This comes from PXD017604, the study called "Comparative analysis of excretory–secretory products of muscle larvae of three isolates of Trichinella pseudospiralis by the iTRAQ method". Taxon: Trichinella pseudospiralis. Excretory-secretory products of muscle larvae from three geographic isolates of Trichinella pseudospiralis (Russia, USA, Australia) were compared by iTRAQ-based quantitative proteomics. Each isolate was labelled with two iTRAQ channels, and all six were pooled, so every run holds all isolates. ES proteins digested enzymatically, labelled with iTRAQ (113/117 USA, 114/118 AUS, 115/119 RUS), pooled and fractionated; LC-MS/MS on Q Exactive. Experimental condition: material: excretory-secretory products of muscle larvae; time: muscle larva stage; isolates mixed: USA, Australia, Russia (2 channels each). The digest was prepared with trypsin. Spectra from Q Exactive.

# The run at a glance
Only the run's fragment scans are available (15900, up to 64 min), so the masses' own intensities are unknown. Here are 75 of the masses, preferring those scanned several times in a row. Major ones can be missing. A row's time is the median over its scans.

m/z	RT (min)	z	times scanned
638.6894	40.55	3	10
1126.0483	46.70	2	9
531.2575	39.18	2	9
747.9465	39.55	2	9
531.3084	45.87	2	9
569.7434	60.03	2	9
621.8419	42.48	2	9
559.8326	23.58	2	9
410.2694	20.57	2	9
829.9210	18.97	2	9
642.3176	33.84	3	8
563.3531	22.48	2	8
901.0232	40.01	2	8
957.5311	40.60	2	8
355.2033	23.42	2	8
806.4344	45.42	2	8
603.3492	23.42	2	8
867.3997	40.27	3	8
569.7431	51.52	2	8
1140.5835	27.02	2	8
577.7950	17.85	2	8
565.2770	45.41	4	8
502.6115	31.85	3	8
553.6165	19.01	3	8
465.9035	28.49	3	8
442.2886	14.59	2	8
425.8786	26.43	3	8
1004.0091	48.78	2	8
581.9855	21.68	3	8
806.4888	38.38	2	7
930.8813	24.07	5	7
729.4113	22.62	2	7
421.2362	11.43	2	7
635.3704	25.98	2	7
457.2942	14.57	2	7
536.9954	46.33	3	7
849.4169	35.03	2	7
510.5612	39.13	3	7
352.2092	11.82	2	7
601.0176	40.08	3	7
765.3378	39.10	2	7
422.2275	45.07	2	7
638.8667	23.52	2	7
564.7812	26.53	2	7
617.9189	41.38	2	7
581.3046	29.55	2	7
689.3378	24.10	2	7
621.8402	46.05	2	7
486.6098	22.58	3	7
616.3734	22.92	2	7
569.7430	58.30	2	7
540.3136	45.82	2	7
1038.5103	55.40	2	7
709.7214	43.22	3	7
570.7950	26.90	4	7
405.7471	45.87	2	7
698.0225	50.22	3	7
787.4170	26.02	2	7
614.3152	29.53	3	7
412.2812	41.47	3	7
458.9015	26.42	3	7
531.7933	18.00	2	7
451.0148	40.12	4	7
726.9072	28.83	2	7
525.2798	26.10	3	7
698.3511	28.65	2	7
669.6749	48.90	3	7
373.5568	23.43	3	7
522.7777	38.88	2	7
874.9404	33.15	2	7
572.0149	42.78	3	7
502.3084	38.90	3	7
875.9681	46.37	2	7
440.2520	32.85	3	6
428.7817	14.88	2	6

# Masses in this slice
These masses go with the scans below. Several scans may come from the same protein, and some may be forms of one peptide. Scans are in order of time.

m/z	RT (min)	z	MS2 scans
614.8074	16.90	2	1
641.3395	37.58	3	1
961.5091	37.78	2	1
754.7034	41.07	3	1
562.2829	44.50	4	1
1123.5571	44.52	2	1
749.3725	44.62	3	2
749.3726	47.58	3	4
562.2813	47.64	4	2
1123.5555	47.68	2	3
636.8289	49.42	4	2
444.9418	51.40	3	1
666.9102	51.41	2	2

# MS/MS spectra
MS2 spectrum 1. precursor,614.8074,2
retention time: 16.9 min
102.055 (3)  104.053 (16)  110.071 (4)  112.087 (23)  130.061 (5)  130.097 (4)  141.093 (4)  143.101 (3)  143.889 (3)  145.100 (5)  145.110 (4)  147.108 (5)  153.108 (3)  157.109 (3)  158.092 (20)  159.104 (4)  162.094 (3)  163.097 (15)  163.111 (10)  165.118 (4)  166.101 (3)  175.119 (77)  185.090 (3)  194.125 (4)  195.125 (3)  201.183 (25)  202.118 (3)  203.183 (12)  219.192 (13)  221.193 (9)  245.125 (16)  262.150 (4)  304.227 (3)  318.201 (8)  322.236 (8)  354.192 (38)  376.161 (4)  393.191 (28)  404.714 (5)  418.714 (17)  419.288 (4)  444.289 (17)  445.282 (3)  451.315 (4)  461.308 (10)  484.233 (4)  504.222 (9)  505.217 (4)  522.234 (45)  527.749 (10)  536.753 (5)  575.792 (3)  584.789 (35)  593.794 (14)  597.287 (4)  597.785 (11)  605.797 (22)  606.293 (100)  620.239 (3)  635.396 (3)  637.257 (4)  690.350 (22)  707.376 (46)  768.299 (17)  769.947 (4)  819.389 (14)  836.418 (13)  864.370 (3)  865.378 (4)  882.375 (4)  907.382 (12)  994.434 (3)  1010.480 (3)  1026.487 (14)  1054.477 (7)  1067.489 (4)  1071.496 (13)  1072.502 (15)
Annotated peaks: 175.119 y1 +R; 262.150 y2 +S; 393.191 y3 +M; 522.234 y4 +E; 637.257 y5 +D; 768.299 y6 +M; 461.308 b1 +(+304.21)-R; 707.376 b3 +MD; 836.418 b4 +E; 418.714 b4^2+; 484.233 b5^2+ +M; 527.749 b6^2+ +S; 157.109 y1-H2O; 158.092 y1-NH3; 245.125 y2-NH3; 376.161 y3-NH3; 504.222 y4-H2O; 620.239 y5-NH3; 690.350 b3-NH3; 819.389 b4-NH3; 605.797 p-H2O^2+; 606.293 p-NH3^2+; 102.055 imm E; 104.053 imm M; 112.087 imm R-NH3
Putative peptide: (+304.21)-RMDEMSR
Conf.: secure, 99%
Other possibilities: none
Protein: DUF19 domain-containing protein (T4A_9966, A0A0V1E880)

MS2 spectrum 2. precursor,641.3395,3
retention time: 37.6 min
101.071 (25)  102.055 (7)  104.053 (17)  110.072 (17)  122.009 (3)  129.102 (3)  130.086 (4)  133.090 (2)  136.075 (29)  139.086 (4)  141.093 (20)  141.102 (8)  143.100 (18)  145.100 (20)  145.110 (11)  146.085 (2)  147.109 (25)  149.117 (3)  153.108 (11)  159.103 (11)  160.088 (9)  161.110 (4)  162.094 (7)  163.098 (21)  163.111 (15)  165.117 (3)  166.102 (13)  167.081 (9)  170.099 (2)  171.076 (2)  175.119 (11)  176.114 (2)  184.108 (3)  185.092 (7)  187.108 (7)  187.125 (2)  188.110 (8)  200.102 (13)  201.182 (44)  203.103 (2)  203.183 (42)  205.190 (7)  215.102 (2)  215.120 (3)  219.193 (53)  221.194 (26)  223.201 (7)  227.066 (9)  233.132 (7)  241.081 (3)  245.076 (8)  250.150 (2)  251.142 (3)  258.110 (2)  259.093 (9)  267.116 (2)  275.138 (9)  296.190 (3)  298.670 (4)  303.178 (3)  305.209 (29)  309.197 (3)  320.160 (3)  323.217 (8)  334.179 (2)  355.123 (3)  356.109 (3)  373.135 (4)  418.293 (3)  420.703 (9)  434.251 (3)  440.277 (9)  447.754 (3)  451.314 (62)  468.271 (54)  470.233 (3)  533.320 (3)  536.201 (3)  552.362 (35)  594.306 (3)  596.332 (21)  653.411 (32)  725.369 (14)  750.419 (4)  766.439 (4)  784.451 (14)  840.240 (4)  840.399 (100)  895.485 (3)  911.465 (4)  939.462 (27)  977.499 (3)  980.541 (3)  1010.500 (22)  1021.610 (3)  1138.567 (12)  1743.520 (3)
Annotated peaks: 451.314 y1 +K(+304.21); 552.362 y2 +T; 653.411 y3 +T; 784.451 y4 +M; 468.271 b1 +(+304.21)-Y; 596.332 b2 +Q; 725.369 b3 +E; 840.399 b4 +D; 939.462 b5 +V; 1010.500 b6 +A; 1138.567 b7 +Q; 766.439 y4-H2O; 895.485 y5-NH3; 447.754 y5-H2O^2+; 440.277 a1; 911.465 a5; 185.092 internal-TT-H2O; 187.108 internal-DV-CO; 200.102 internal-AQ; 203.103 internal-TT; 215.102 internal-DV; 227.066 internal-ED-H2O; 245.076 internal-ED; 355.123 internal-QED-H2O; 373.135 internal-QED; 101.071 imm Q; 102.055 imm E; 104.053 imm M; 136.075 imm Y; 305.209 tag ion
Putative peptide: (+304.21)-YQEDVAQMTTK(+304.21)
Conf.: secure, 99%
Other possibilities: none
Protein: DUF19 domain-containing protein (T4A_9966, A0A0V1E880)

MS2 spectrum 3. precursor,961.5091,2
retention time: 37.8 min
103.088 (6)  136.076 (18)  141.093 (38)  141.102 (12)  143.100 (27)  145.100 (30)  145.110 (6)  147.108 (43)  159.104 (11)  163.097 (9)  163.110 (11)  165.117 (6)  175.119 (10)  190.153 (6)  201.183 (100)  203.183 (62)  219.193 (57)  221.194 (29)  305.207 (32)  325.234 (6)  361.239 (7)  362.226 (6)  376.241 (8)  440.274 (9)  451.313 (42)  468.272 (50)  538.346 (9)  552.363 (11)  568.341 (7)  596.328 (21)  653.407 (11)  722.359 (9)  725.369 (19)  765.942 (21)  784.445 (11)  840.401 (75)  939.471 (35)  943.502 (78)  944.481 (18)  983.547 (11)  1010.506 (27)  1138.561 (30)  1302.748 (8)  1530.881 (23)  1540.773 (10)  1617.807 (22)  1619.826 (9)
Same neutral mass as scan 2, at another charge and at about the same time. Recurring here: scan 2's b4, b5, b6, b7, y1, y2, y3 and y4.
Annotated peaks: 451.313 y1 +K(+304.21); 552.363 y2 +T; 653.407 y3 +T; 784.445 y4 +M; 983.547 y6 +AQ; 468.272 b1 +(+304.21)-Y; 596.328 b2 +Q; 725.369 b3 +E; 840.401 b4 +D; 939.471 b5 +V; 1010.506 b6 +A; 1138.561 b7 +Q; 440.274 a1; 568.341 a2; 136.076 imm Y
Putative peptide: (+304.21)-YQEDVAQMTTK(+304.21)
Conf.: secure, 99%
Other possibilities: none
Protein: DUF19 domain-containing protein (T4A_9966, A0A0V1E880)

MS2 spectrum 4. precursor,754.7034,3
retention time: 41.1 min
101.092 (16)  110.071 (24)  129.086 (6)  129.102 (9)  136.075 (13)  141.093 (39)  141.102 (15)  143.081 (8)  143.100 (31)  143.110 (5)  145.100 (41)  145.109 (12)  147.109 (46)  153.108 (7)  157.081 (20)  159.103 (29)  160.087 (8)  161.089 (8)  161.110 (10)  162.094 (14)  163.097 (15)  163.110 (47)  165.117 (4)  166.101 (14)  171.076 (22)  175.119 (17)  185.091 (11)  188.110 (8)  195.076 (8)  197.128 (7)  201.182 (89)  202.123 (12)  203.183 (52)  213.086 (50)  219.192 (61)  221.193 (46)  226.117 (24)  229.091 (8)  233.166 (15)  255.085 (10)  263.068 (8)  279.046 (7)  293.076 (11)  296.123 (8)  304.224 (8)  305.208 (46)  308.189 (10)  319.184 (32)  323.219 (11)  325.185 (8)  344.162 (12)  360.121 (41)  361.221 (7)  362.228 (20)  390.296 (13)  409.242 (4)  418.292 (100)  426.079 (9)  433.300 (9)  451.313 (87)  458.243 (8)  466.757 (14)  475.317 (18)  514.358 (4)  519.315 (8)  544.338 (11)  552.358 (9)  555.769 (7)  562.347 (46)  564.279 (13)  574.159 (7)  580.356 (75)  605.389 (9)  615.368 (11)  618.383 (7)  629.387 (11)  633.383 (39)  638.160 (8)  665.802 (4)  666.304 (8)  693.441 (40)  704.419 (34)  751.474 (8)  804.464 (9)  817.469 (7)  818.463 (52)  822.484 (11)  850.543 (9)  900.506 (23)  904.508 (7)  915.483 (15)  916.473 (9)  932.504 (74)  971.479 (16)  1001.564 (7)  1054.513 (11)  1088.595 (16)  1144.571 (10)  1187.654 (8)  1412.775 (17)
Annotated peaks: 451.313 y1 +K(+304.21); 580.356 y2 +E; 693.441 y3 +I; 822.484 y4 +E; 971.479 y5 +C(+45.99); 665.802 y8^2+ +PDM(+15.99); 418.292 b1 +(+304.21)-I; 475.317 b2 +G; 562.347 b3 +S; 633.383 b4 +A; 704.419 b5 +A; 818.463 b6 +N; 932.504 b7 +N; 804.464 y4-H2O; 1054.513 y6-CH4SO; 544.338 b3-H2O; 615.368 b4-H2O; 915.483 b7-NH3; 390.296 a1; 605.389 a4; 904.508 a7; 360.121 internal-PDM(+15.99); 426.079 internal-M(+15.99)C(+45.99)E; 638.160 internal-PDM(+15.99)C(+45.99)E; 305.208 tag ion
Putative peptide: (+304.21)-IGSAANNPDM(+15.99)C(+45.99)EIEK(+304.21)
Conf.: secure, 99%
Other possibilities: none
Protein: DUF19 domain-containing protein (T4A_9966, A0A0V1E880)

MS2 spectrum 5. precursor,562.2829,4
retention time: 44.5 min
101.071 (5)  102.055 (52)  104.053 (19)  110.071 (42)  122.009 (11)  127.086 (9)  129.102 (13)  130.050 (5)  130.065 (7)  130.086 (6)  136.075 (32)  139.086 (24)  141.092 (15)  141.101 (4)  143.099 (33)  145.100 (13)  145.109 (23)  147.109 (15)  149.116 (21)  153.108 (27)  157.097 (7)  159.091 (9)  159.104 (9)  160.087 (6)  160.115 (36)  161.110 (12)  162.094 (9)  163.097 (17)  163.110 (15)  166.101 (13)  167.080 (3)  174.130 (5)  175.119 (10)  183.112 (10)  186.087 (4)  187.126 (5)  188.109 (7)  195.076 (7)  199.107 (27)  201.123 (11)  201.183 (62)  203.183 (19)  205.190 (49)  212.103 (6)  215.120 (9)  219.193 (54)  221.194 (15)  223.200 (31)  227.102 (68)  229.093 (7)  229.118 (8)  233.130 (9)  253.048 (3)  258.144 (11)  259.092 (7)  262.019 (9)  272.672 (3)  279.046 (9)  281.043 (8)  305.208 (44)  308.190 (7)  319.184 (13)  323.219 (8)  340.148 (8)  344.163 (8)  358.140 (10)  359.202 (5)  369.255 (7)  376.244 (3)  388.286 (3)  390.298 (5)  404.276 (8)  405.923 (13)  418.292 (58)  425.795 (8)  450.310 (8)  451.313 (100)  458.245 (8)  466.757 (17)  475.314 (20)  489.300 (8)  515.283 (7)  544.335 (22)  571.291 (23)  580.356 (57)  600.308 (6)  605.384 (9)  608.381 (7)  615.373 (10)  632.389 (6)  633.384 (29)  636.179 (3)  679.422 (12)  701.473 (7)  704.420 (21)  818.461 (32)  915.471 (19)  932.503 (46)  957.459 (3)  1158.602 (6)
Against scan 4, this peptide measures about 15.99 Da lighter. The peaks in common include scan 4's b1, b2, b4, b5, b6, b7, y1 and y2.
Annotated peaks: 451.313 y1 +K(+304.21); 580.356 y2 +E; 418.292 b1 +(+304.21)-I; 475.314 b2 +G; 633.384 b4 +SA; 704.420 b5 +A; 818.461 b6 +N; 932.503 b7 +N; 544.335 b3-H2O; 615.373 b4-H2O; 915.471 b7-NH3; 390.298 a1; 605.384 a4; 102.055 imm E; 104.053 imm M; 305.208 tag ion
Putative peptide: (+304.21)-IGSAANNPDMC(+45.99)EIEK(+304.21)
Conf.: secure, 99%
Other possibilities: none
Protein: DUF19 domain-containing protein (T4A_9966, A0A0V1E880)

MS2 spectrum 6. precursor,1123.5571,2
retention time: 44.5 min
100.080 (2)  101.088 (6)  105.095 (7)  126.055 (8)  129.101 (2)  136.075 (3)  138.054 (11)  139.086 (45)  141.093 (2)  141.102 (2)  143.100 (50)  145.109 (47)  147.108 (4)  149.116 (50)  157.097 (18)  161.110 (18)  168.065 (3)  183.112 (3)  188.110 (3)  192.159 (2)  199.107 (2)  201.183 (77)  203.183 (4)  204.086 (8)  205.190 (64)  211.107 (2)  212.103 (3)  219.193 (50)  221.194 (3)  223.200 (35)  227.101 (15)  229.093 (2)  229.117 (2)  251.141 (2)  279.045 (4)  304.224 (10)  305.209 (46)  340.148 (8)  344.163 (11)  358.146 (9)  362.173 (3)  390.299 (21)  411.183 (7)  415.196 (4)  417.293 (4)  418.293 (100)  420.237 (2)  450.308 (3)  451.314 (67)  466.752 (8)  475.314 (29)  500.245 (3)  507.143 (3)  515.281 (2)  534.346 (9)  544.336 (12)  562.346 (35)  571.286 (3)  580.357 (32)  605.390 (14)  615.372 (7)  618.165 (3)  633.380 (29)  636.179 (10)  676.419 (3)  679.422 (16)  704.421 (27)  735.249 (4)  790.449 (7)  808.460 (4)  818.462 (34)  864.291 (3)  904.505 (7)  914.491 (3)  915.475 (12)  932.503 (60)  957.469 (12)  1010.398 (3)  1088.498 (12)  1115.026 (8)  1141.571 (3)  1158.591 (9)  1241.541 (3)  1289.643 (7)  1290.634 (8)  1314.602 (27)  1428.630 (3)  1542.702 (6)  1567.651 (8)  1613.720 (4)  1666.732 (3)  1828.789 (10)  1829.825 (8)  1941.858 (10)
The same neutral mass as scan 5, at another charge and at about the same time. The peaks in common include scan 5's b1, b2, b4, b5, b6, b7, y1 and y2.
Annotated peaks: 451.314 y1 +K(+304.21); 580.357 y2 +E; 1314.602 y8; 1428.630 y9 +N; 1542.702 y10 +N; 1613.720 y11 +A; 1828.789 y14 +GSA; 418.293 b1 +(+304.21)-I; 475.314 b2 +G; 562.346 b3 +S; 633.380 b4 +A; 704.421 b5 +A; 818.462 b6 +N; 932.503 b7 +N; 1666.732 b13; 676.419 y3-NH3; 544.336 b3-H2O; 615.372 b4-H2O; 914.491 b7-H2O; 915.475 b7-NH3; 390.299 a1; 534.346 a3; 605.390 a4; 904.505 a7; 1115.026 p-NH3^2+; 735.249 internal-PDMC(+45.99)EI; 305.209 tag ion
Putative peptide: (+304.21)-IGSAANNPDMC(+45.99)EIEK(+304.21)
Conf.: secure, 99%
Other possibilities: none
Protein: DUF19 domain-containing protein (T4A_9966, A0A0V1E880)

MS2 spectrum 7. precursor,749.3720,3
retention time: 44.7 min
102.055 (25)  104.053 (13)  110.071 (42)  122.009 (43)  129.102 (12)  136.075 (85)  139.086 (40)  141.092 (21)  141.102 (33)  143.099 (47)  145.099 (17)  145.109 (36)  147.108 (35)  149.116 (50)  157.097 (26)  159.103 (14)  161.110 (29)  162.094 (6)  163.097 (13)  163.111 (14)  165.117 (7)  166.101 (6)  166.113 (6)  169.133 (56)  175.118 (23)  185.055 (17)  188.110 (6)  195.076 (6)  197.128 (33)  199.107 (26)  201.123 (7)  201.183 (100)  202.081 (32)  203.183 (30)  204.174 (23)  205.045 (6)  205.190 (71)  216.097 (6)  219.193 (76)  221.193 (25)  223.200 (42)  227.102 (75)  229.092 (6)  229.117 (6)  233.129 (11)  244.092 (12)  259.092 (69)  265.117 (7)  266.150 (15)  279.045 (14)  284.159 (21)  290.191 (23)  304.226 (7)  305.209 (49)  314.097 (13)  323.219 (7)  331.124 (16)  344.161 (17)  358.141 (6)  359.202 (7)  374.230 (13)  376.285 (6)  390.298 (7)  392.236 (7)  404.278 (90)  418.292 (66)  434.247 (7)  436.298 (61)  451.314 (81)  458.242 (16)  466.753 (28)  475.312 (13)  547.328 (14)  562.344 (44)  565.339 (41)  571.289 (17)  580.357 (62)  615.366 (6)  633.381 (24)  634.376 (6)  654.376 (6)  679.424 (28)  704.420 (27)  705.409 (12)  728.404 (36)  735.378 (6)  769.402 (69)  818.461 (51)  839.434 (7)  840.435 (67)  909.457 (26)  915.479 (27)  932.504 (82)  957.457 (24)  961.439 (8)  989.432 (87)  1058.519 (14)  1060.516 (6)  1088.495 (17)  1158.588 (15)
Same neutral mass as scan 6, at another charge and at about the same time. Recurring here: that scan's b2, b3, b4, b5, b6, b7, y1 and y2.
Annotated peaks: 451.314 y1 +K(+304.21); 580.357 y2 +E; 418.292 b1 +(+304.21)-I; 475.312 b2 +G; 562.344 b3 +S; 633.381 b4 +A; 704.420 b5 +A; 818.461 b6 +N; 932.504 b7 +N; 615.366 b4-H2O; 915.479 b7-NH3; 390.298 a1; 102.055 imm E; 104.053 imm M; 305.209 tag ion
Putative peptide: (+304.21)-IGSAANNPDMC(+45.99)EIEK(+304.21)
Conf.: secure, 99%
Other possibilities: none
Protein: DUF19 domain-containing protein (T4A_9966, A0A0V1E880)

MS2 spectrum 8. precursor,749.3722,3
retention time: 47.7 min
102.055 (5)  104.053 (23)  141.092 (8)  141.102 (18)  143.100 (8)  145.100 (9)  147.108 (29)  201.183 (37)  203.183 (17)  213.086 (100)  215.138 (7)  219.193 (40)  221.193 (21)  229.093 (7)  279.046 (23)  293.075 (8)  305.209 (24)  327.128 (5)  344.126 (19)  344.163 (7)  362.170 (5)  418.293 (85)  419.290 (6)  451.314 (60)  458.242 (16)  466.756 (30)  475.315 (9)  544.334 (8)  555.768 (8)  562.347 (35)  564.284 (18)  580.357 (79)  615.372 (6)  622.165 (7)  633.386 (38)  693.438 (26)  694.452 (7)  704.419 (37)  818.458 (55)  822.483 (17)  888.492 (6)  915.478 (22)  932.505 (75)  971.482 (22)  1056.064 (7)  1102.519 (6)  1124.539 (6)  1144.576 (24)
The same precursor as scan 7, but 3 min later. The peaks in common include that scan's b2, b3, b4, b5, b6, b7, y1 and y2.
Annotated peaks: 451.314 y1 +K(+304.21); 580.357 y2 +E; 693.438 y3 +I; 822.483 y4 +E; 971.482 y5 +C(+45.99); 1102.519 y6 +M; 418.293 b1 +(+304.21)-I; 475.315 b2 +G; 562.347 b3 +S; 633.386 b4 +A; 704.419 b5 +A; 818.458 b6 +N; 932.505 b7 +N; 1144.576 b9 +PD; 544.334 b3-H2O; 615.372 b4-H2O; 915.478 b7-NH3; 213.086 internal-PD; 229.093 internal-NN; 279.046 internal-C(+45.99)E; 327.128 internal-NPD; 344.126 internal-PDM; 622.165 internal-PDMC(+45.99)E; 102.055 imm E; 104.053 imm M; 305.209 tag ion
Putative peptide: (+304.21)-IGSAANNPDMC(+45.99)EIEK(+304.21)
Conf.: secure, 99%
Other possibilities: none
Protein: DUF19 domain-containing protein (T4A_9966, A0A0V1E880)

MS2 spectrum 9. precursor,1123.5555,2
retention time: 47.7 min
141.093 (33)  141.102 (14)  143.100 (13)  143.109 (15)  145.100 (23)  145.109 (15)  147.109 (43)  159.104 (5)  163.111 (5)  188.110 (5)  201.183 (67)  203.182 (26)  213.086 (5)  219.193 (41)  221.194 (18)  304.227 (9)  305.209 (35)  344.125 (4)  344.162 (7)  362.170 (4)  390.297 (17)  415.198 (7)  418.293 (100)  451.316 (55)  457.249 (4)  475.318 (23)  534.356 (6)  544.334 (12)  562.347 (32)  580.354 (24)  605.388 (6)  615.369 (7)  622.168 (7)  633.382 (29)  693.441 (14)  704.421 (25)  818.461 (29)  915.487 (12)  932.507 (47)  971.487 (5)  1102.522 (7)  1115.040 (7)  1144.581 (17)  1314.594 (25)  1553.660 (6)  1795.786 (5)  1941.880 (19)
Same neutral mass as scan 8, in a different charge state and at about the same time. Recurring here: scan 8's b6, b7, b9, y1, y2, y3, y5 and y6.
Annotated peaks: 451.316 y1 +K(+304.21); 580.354 y2 +E; 693.441 y3 +I; 971.487 y5 +C(+45.99)E; 1102.522 y6 +M; 1314.594 y8 +PD; 418.293 b1 +(+304.21)-I; 475.318 b2 +G; 562.347 b3 +S; 633.382 b4 +A; 704.421 b5 +A; 818.461 b6 +N; 932.507 b7 +N; 1144.581 b9 +PD; 1553.660 b12 +MC(+45.99)E; 1795.786 b14 +IE; 544.334 b3-H2O; 615.369 b4-H2O; 915.487 b7-NH3; 390.297 a1; 534.356 a3; 605.388 a4; 1115.040 p-NH3^2+; 213.086 internal-PD; 344.125 internal-PDM; 622.168 internal-PDMC(+45.99)E; 305.209 tag ion
Putative peptide: (+304.21)-IGSAANNPDMC(+45.99)EIEK(+304.21)
Conf.: secure, 99%
Other possibilities: none
Protein: DUF19 domain-containing protein (T4A_9966, A0A0V1E880)

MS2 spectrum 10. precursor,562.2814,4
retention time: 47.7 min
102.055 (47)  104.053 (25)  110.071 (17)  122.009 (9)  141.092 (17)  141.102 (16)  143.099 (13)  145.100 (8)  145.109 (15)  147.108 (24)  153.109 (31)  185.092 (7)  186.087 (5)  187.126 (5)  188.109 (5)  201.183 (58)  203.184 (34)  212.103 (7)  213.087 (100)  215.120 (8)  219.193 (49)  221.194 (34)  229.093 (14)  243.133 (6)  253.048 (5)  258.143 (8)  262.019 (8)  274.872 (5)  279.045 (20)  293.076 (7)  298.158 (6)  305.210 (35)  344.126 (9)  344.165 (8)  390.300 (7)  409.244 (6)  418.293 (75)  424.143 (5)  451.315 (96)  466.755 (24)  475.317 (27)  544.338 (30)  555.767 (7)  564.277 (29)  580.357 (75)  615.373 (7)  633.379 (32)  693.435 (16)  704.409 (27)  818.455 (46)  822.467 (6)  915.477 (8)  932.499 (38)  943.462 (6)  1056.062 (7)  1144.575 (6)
The same neutral mass as scan 9, in a different charge state and at about the same time. Recurring here: that scan's b4, b5, b6, b7, b9, y1, y2 and y3.
Annotated peaks: 451.315 y1 +K(+304.21); 580.357 y2 +E; 693.435 y3 +I; 822.467 y4 +E; 418.293 b1 +(+304.21)-I; 475.317 b2 +G; 633.379 b4 +SA; 704.409 b5 +A; 818.455 b6 +N; 932.499 b7 +N; 1144.575 b9 +PD; 544.338 b3-H2O; 615.373 b4-H2O; 915.477 b7-NH3; 390.300 a1; 344.126 internal-PDM; 102.055 imm E; 104.053 imm M; 305.210 tag ion
Putative peptide: (+304.21)-IGSAANNPDMC(+45.99)EIEK(+304.21)
Conf.: secure, 99%
Other possibilities: none
Protein: DUF19 domain-containing protein (T4A_9966, A0A0V1E880)

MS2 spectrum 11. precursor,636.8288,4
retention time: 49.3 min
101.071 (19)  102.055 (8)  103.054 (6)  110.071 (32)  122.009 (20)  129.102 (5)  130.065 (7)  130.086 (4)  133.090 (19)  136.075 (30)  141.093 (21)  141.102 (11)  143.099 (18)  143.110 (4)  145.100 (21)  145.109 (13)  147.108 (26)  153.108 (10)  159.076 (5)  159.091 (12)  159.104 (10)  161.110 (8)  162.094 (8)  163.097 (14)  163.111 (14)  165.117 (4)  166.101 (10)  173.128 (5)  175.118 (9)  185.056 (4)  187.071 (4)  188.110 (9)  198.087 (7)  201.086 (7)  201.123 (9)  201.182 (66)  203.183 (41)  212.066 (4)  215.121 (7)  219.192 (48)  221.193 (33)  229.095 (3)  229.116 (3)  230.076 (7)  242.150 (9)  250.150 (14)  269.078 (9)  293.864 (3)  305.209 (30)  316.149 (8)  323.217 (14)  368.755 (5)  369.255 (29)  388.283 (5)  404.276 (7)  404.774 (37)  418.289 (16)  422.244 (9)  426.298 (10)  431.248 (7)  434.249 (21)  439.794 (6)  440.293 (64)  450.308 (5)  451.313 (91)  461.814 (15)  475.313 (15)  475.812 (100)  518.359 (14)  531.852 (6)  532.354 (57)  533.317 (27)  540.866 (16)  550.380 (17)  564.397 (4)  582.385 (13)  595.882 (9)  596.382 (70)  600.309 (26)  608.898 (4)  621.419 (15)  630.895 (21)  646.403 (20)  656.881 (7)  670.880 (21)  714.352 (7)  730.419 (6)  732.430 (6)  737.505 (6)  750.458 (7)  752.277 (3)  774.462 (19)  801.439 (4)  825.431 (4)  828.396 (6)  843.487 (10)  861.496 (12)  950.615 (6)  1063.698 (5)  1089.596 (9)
Annotated peaks: 451.313 y1 +K(+304.21); 600.309 y2 +C(+45.99); 714.352 y3 +N; 828.396 y4 +N; 737.505 b1 +(+304.21)-K(+304.21); 369.255 b1^2+; 404.774 b2^2+ +A; 440.293 b3^2+ +A; 950.615 b4 +A; 475.812 b4^2+; 1063.698 b5 +L; 532.354 b5^2+; 596.382 b6^2+ +Q; 670.880 b7^2+ +C(+45.99); 801.439 b9^2+ +FN; 101.071 imm Q; 305.209 tag ion
Putative peptide: (+304.21)-K(+304.21)AAALQC(+45.99)FNDNNC(+45.99)K(+304.21)
Conf.: secure, 99%
Other possibilities: none
Protein: DUF19 domain-containing protein (T4A_9966, A0A0V1E880)

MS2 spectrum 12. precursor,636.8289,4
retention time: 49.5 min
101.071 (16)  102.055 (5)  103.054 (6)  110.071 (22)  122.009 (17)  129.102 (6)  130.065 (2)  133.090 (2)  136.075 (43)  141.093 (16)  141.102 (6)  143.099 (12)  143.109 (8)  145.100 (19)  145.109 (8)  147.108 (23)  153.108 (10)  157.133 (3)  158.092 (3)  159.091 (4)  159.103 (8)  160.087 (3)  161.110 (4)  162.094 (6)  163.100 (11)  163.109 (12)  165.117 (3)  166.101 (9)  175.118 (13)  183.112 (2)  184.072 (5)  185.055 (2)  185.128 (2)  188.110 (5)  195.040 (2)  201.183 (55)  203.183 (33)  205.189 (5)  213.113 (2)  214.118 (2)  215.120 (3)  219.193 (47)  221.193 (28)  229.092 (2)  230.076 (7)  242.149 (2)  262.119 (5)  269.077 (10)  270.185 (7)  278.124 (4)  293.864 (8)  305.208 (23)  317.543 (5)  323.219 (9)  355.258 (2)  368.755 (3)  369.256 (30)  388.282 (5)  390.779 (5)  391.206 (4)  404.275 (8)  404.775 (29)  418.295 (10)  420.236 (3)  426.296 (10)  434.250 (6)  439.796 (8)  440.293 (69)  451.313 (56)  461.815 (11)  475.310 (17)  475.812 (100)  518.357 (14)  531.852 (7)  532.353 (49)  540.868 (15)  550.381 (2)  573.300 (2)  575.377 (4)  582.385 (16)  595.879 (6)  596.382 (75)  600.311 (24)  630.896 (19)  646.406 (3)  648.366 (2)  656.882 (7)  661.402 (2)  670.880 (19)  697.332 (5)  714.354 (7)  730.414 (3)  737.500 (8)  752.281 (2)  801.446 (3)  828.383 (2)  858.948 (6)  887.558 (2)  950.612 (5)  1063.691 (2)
The same precursor as scan 11 and at about the same time. Recurring here: scan 11's b4^2+, b5, b5^2+, b6^2+, b7^2+, y1, y2 and y3.
Annotated peaks: 451.313 y1 +K(+304.21); 600.311 y2 +C(+45.99); 714.354 y3 +N; 737.500 b1 +(+304.21)-K(+304.21); 369.256 b1^2+; 404.775 b2^2+ +A; 440.293 b3^2+ +A; 950.612 b4 +A; 475.812 b4^2+; 1063.691 b5 +L; 532.353 b5^2+; 596.382 b6^2+ +Q; 670.880 b7^2+ +C(+45.99); 858.948 b10^2+ +FND; 697.332 y3-NH3; 214.118 internal-AAA; 101.071 imm Q; 305.208 tag ion
Putative peptide: (+304.21)-K(+304.21)AAALQC(+45.99)FNDNNC(+45.99)K(+304.21)
Conf.: secure, 99%
Other possibilities: none
Protein: DUF19 domain-containing protein (T4A_9966, A0A0V1E880)

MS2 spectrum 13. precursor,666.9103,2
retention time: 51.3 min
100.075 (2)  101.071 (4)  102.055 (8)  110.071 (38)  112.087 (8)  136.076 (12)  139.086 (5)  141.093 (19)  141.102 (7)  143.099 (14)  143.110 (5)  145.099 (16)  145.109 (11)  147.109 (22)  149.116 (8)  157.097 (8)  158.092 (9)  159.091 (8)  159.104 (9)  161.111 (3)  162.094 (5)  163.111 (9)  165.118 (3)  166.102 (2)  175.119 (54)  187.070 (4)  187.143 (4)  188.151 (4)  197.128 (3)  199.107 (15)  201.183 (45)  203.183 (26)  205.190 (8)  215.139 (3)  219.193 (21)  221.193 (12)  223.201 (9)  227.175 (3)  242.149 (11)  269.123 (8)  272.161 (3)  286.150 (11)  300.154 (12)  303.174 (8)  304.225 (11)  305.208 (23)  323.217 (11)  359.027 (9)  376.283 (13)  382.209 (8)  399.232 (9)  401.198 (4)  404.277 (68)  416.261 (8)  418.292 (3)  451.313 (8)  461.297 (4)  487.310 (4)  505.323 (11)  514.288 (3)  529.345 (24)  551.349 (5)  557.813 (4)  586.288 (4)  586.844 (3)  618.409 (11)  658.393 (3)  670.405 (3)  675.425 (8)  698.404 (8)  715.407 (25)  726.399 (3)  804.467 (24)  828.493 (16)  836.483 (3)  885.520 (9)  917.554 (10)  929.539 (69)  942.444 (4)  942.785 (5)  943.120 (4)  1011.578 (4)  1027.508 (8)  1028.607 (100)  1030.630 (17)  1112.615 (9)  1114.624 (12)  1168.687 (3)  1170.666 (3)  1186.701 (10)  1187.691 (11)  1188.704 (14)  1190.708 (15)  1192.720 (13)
Annotated peaks: 175.119 y1 +R; 303.174 y2 +Q; 416.261 y3 +L; 529.345 y4 +I; 658.393 y5 +E; 715.407 y6 +G; 828.493 y7 +L; 929.539 y8 +T; 404.277 b1 +(+304.21)-V; 505.323 b2 +T; 618.409 b3 +L; 675.425 b4 +G; 804.467 b5 +E; 917.554 b6 +I; 1030.630 b7 +L; 158.092 y1-NH3; 286.150 y2-NH3; 399.232 y3-NH3; 487.310 b2-H2O; 376.283 a1; 272.161 internal-TLG; 300.154 internal-LGE; 401.198 internal-TLGE; 101.071 imm Q; 102.055 imm E; 112.087 imm R-NH3
Putative peptide: (+304.21)-VTLGEILQR
Conf.: secure, 99%
Other possibilities: none
Protein: DUF19 domain-containing protein (T4A_9966, A0A0V1E880)

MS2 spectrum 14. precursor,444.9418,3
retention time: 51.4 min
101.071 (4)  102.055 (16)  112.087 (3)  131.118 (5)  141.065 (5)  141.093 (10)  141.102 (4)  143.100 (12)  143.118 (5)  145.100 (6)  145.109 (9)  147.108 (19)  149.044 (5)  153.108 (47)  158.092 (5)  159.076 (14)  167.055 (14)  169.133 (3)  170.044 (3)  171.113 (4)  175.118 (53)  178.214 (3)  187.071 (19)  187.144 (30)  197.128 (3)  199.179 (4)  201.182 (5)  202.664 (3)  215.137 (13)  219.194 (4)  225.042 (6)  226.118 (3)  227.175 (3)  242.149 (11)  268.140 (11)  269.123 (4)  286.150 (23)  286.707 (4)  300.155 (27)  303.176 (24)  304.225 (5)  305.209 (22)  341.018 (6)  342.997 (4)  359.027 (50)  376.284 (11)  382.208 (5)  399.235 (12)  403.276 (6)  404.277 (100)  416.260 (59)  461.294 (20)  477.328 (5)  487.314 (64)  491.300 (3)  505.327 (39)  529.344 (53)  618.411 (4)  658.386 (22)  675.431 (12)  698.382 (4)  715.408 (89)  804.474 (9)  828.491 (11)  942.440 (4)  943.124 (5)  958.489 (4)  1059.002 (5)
The same neutral mass as scan 13, in a different charge state and at about the same time. Recurring here: that scan's b5, y1, y2, y3, y4, y5, y6 and y7.
Annotated peaks: 175.118 y1 +R; 303.176 y2 +Q; 416.260 y3 +L; 529.344 y4 +I; 658.386 y5 +E; 715.408 y6 +G; 828.491 y7 +L; 404.277 b1 +(+304.21)-V; 505.327 b2 +T; 618.411 b3 +L; 675.431 b4 +G; 804.474 b5 +E; 158.092 y1-NH3; 286.150 y2-NH3; 399.235 y3-NH3; 698.382 y6-NH3; 487.314 b2-H2O; 376.284 a1; 477.328 a2; 143.118 internal-LG-CO; 159.076 internal-GE-CO; 171.113 internal-LG; 187.071 internal-GE; 187.144 internal-TL-CO; 197.128 internal-TL-H2O; 199.179 internal-IL-CO; 215.137 internal-TL; 227.175 internal-IL; 242.149 internal-LQ; 300.155 internal-LGE; 101.071 imm Q; 102.055 imm E; 112.087 imm R-NH3; 305.209 tag ion
Putative peptide: (+304.21)-VTLGEILQR
Conf.: secure, 99%
Other possibilities: none
Protein: DUF19 domain-containing protein (T4A_9966, A0A0V1E880)

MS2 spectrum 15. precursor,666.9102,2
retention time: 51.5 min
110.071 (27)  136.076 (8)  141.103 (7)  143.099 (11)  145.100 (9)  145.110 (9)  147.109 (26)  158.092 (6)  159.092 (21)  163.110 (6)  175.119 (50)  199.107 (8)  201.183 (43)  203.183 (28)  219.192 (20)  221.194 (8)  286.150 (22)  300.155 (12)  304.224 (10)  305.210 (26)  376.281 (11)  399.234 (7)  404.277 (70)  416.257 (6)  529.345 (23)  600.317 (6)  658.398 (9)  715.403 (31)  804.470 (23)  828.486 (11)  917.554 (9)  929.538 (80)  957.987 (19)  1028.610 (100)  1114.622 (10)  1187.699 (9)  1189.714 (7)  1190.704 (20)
The same precursor as scan 13 and at about the same time. The peaks in common include scan 13's b5, b6, y1, y3, y4, y6, y7 and y8.
Annotated peaks: 175.119 y1 +R; 416.257 y3 +LQ; 529.345 y4 +I; 715.403 y6 +GE; 828.486 y7 +L; 929.538 y8 +T; 404.277 b1 +(+304.21)-V; 804.470 b5; 917.554 b6 +I; 158.092 y1-NH3; 286.150 y2-NH3; 399.234 y3-NH3; 376.281 a1; 658.398 p-NH3^2+; 300.155 internal-LGE; 305.210 tag ion
Putative peptide: (+304.21)-VTLGEILQR
Conf.: secure, 99%
Other possibilities: none
Protein: DUF19 domain-containing protein (T4A_9966, A0A0V1E880)

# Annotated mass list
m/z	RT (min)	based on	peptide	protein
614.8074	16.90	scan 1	(+304.21)-RMDEMSR	DUF19 domain-containing protein (A0A0V1E880)
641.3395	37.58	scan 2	(+304.21)-YQEDVAQMTTK(+304.21)	DUF19 domain-containing protein (A0A0V1E880)
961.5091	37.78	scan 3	(+304.21)-YQEDVAQMTTK(+304.21)	DUF19 domain-containing protein (A0A0V1E880)
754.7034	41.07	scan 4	(+304.21)-IGSAANNPDM(+15.99)C(+45.99)EIEK(+304.21)	DUF19 domain-containing protein (A0A0V1E880)
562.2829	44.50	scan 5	(+304.21)-IGSAANNPDMC(+45.99)EIEK(+304.21)	DUF19 domain-containing protein (A0A0V1E880)
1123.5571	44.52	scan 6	(+304.21)-IGSAANNPDMC(+45.99)EIEK(+304.21)	DUF19 domain-containing protein (A0A0V1E880)
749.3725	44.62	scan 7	(+304.21)-IGSAANNPDMC(+45.99)EIEK(+304.21)	DUF19 domain-containing protein (A0A0V1E880)
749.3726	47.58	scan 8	(+304.21)-IGSAANNPDMC(+45.99)EIEK(+304.21)	DUF19 domain-containing protein (A0A0V1E880)
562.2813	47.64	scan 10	(+304.21)-IGSAANNPDMC(+45.99)EIEK(+304.21)	DUF19 domain-containing protein (A0A0V1E880)
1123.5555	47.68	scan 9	(+304.21)-IGSAANNPDMC(+45.99)EIEK(+304.21)	DUF19 domain-containing protein (A0A0V1E880)
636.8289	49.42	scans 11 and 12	(+304.21)-K(+304.21)AAALQC(+45.99)FNDNNC(+45.99)K(+304.21)	DUF19 domain-containing protein (A0A0V1E880)
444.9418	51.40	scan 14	(+304.21)-VTLGEILQR	DUF19 domain-containing protein (A0A0V1E880)
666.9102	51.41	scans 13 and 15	(+304.21)-VTLGEILQR	DUF19 domain-containing protein (A0A0V1E880)

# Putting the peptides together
- Scans 1, 2, 3, 4, 5, 6, 7, 8, 9, 10, 11, 12, 13, 14 and 15: 5 peptides of DUF19 domain-containing protein (T4A_9966, A0A0V1E880). These scans cover residues 68-81, 87-97, 161-175, 258-266 and 274-280 of its 283 residues.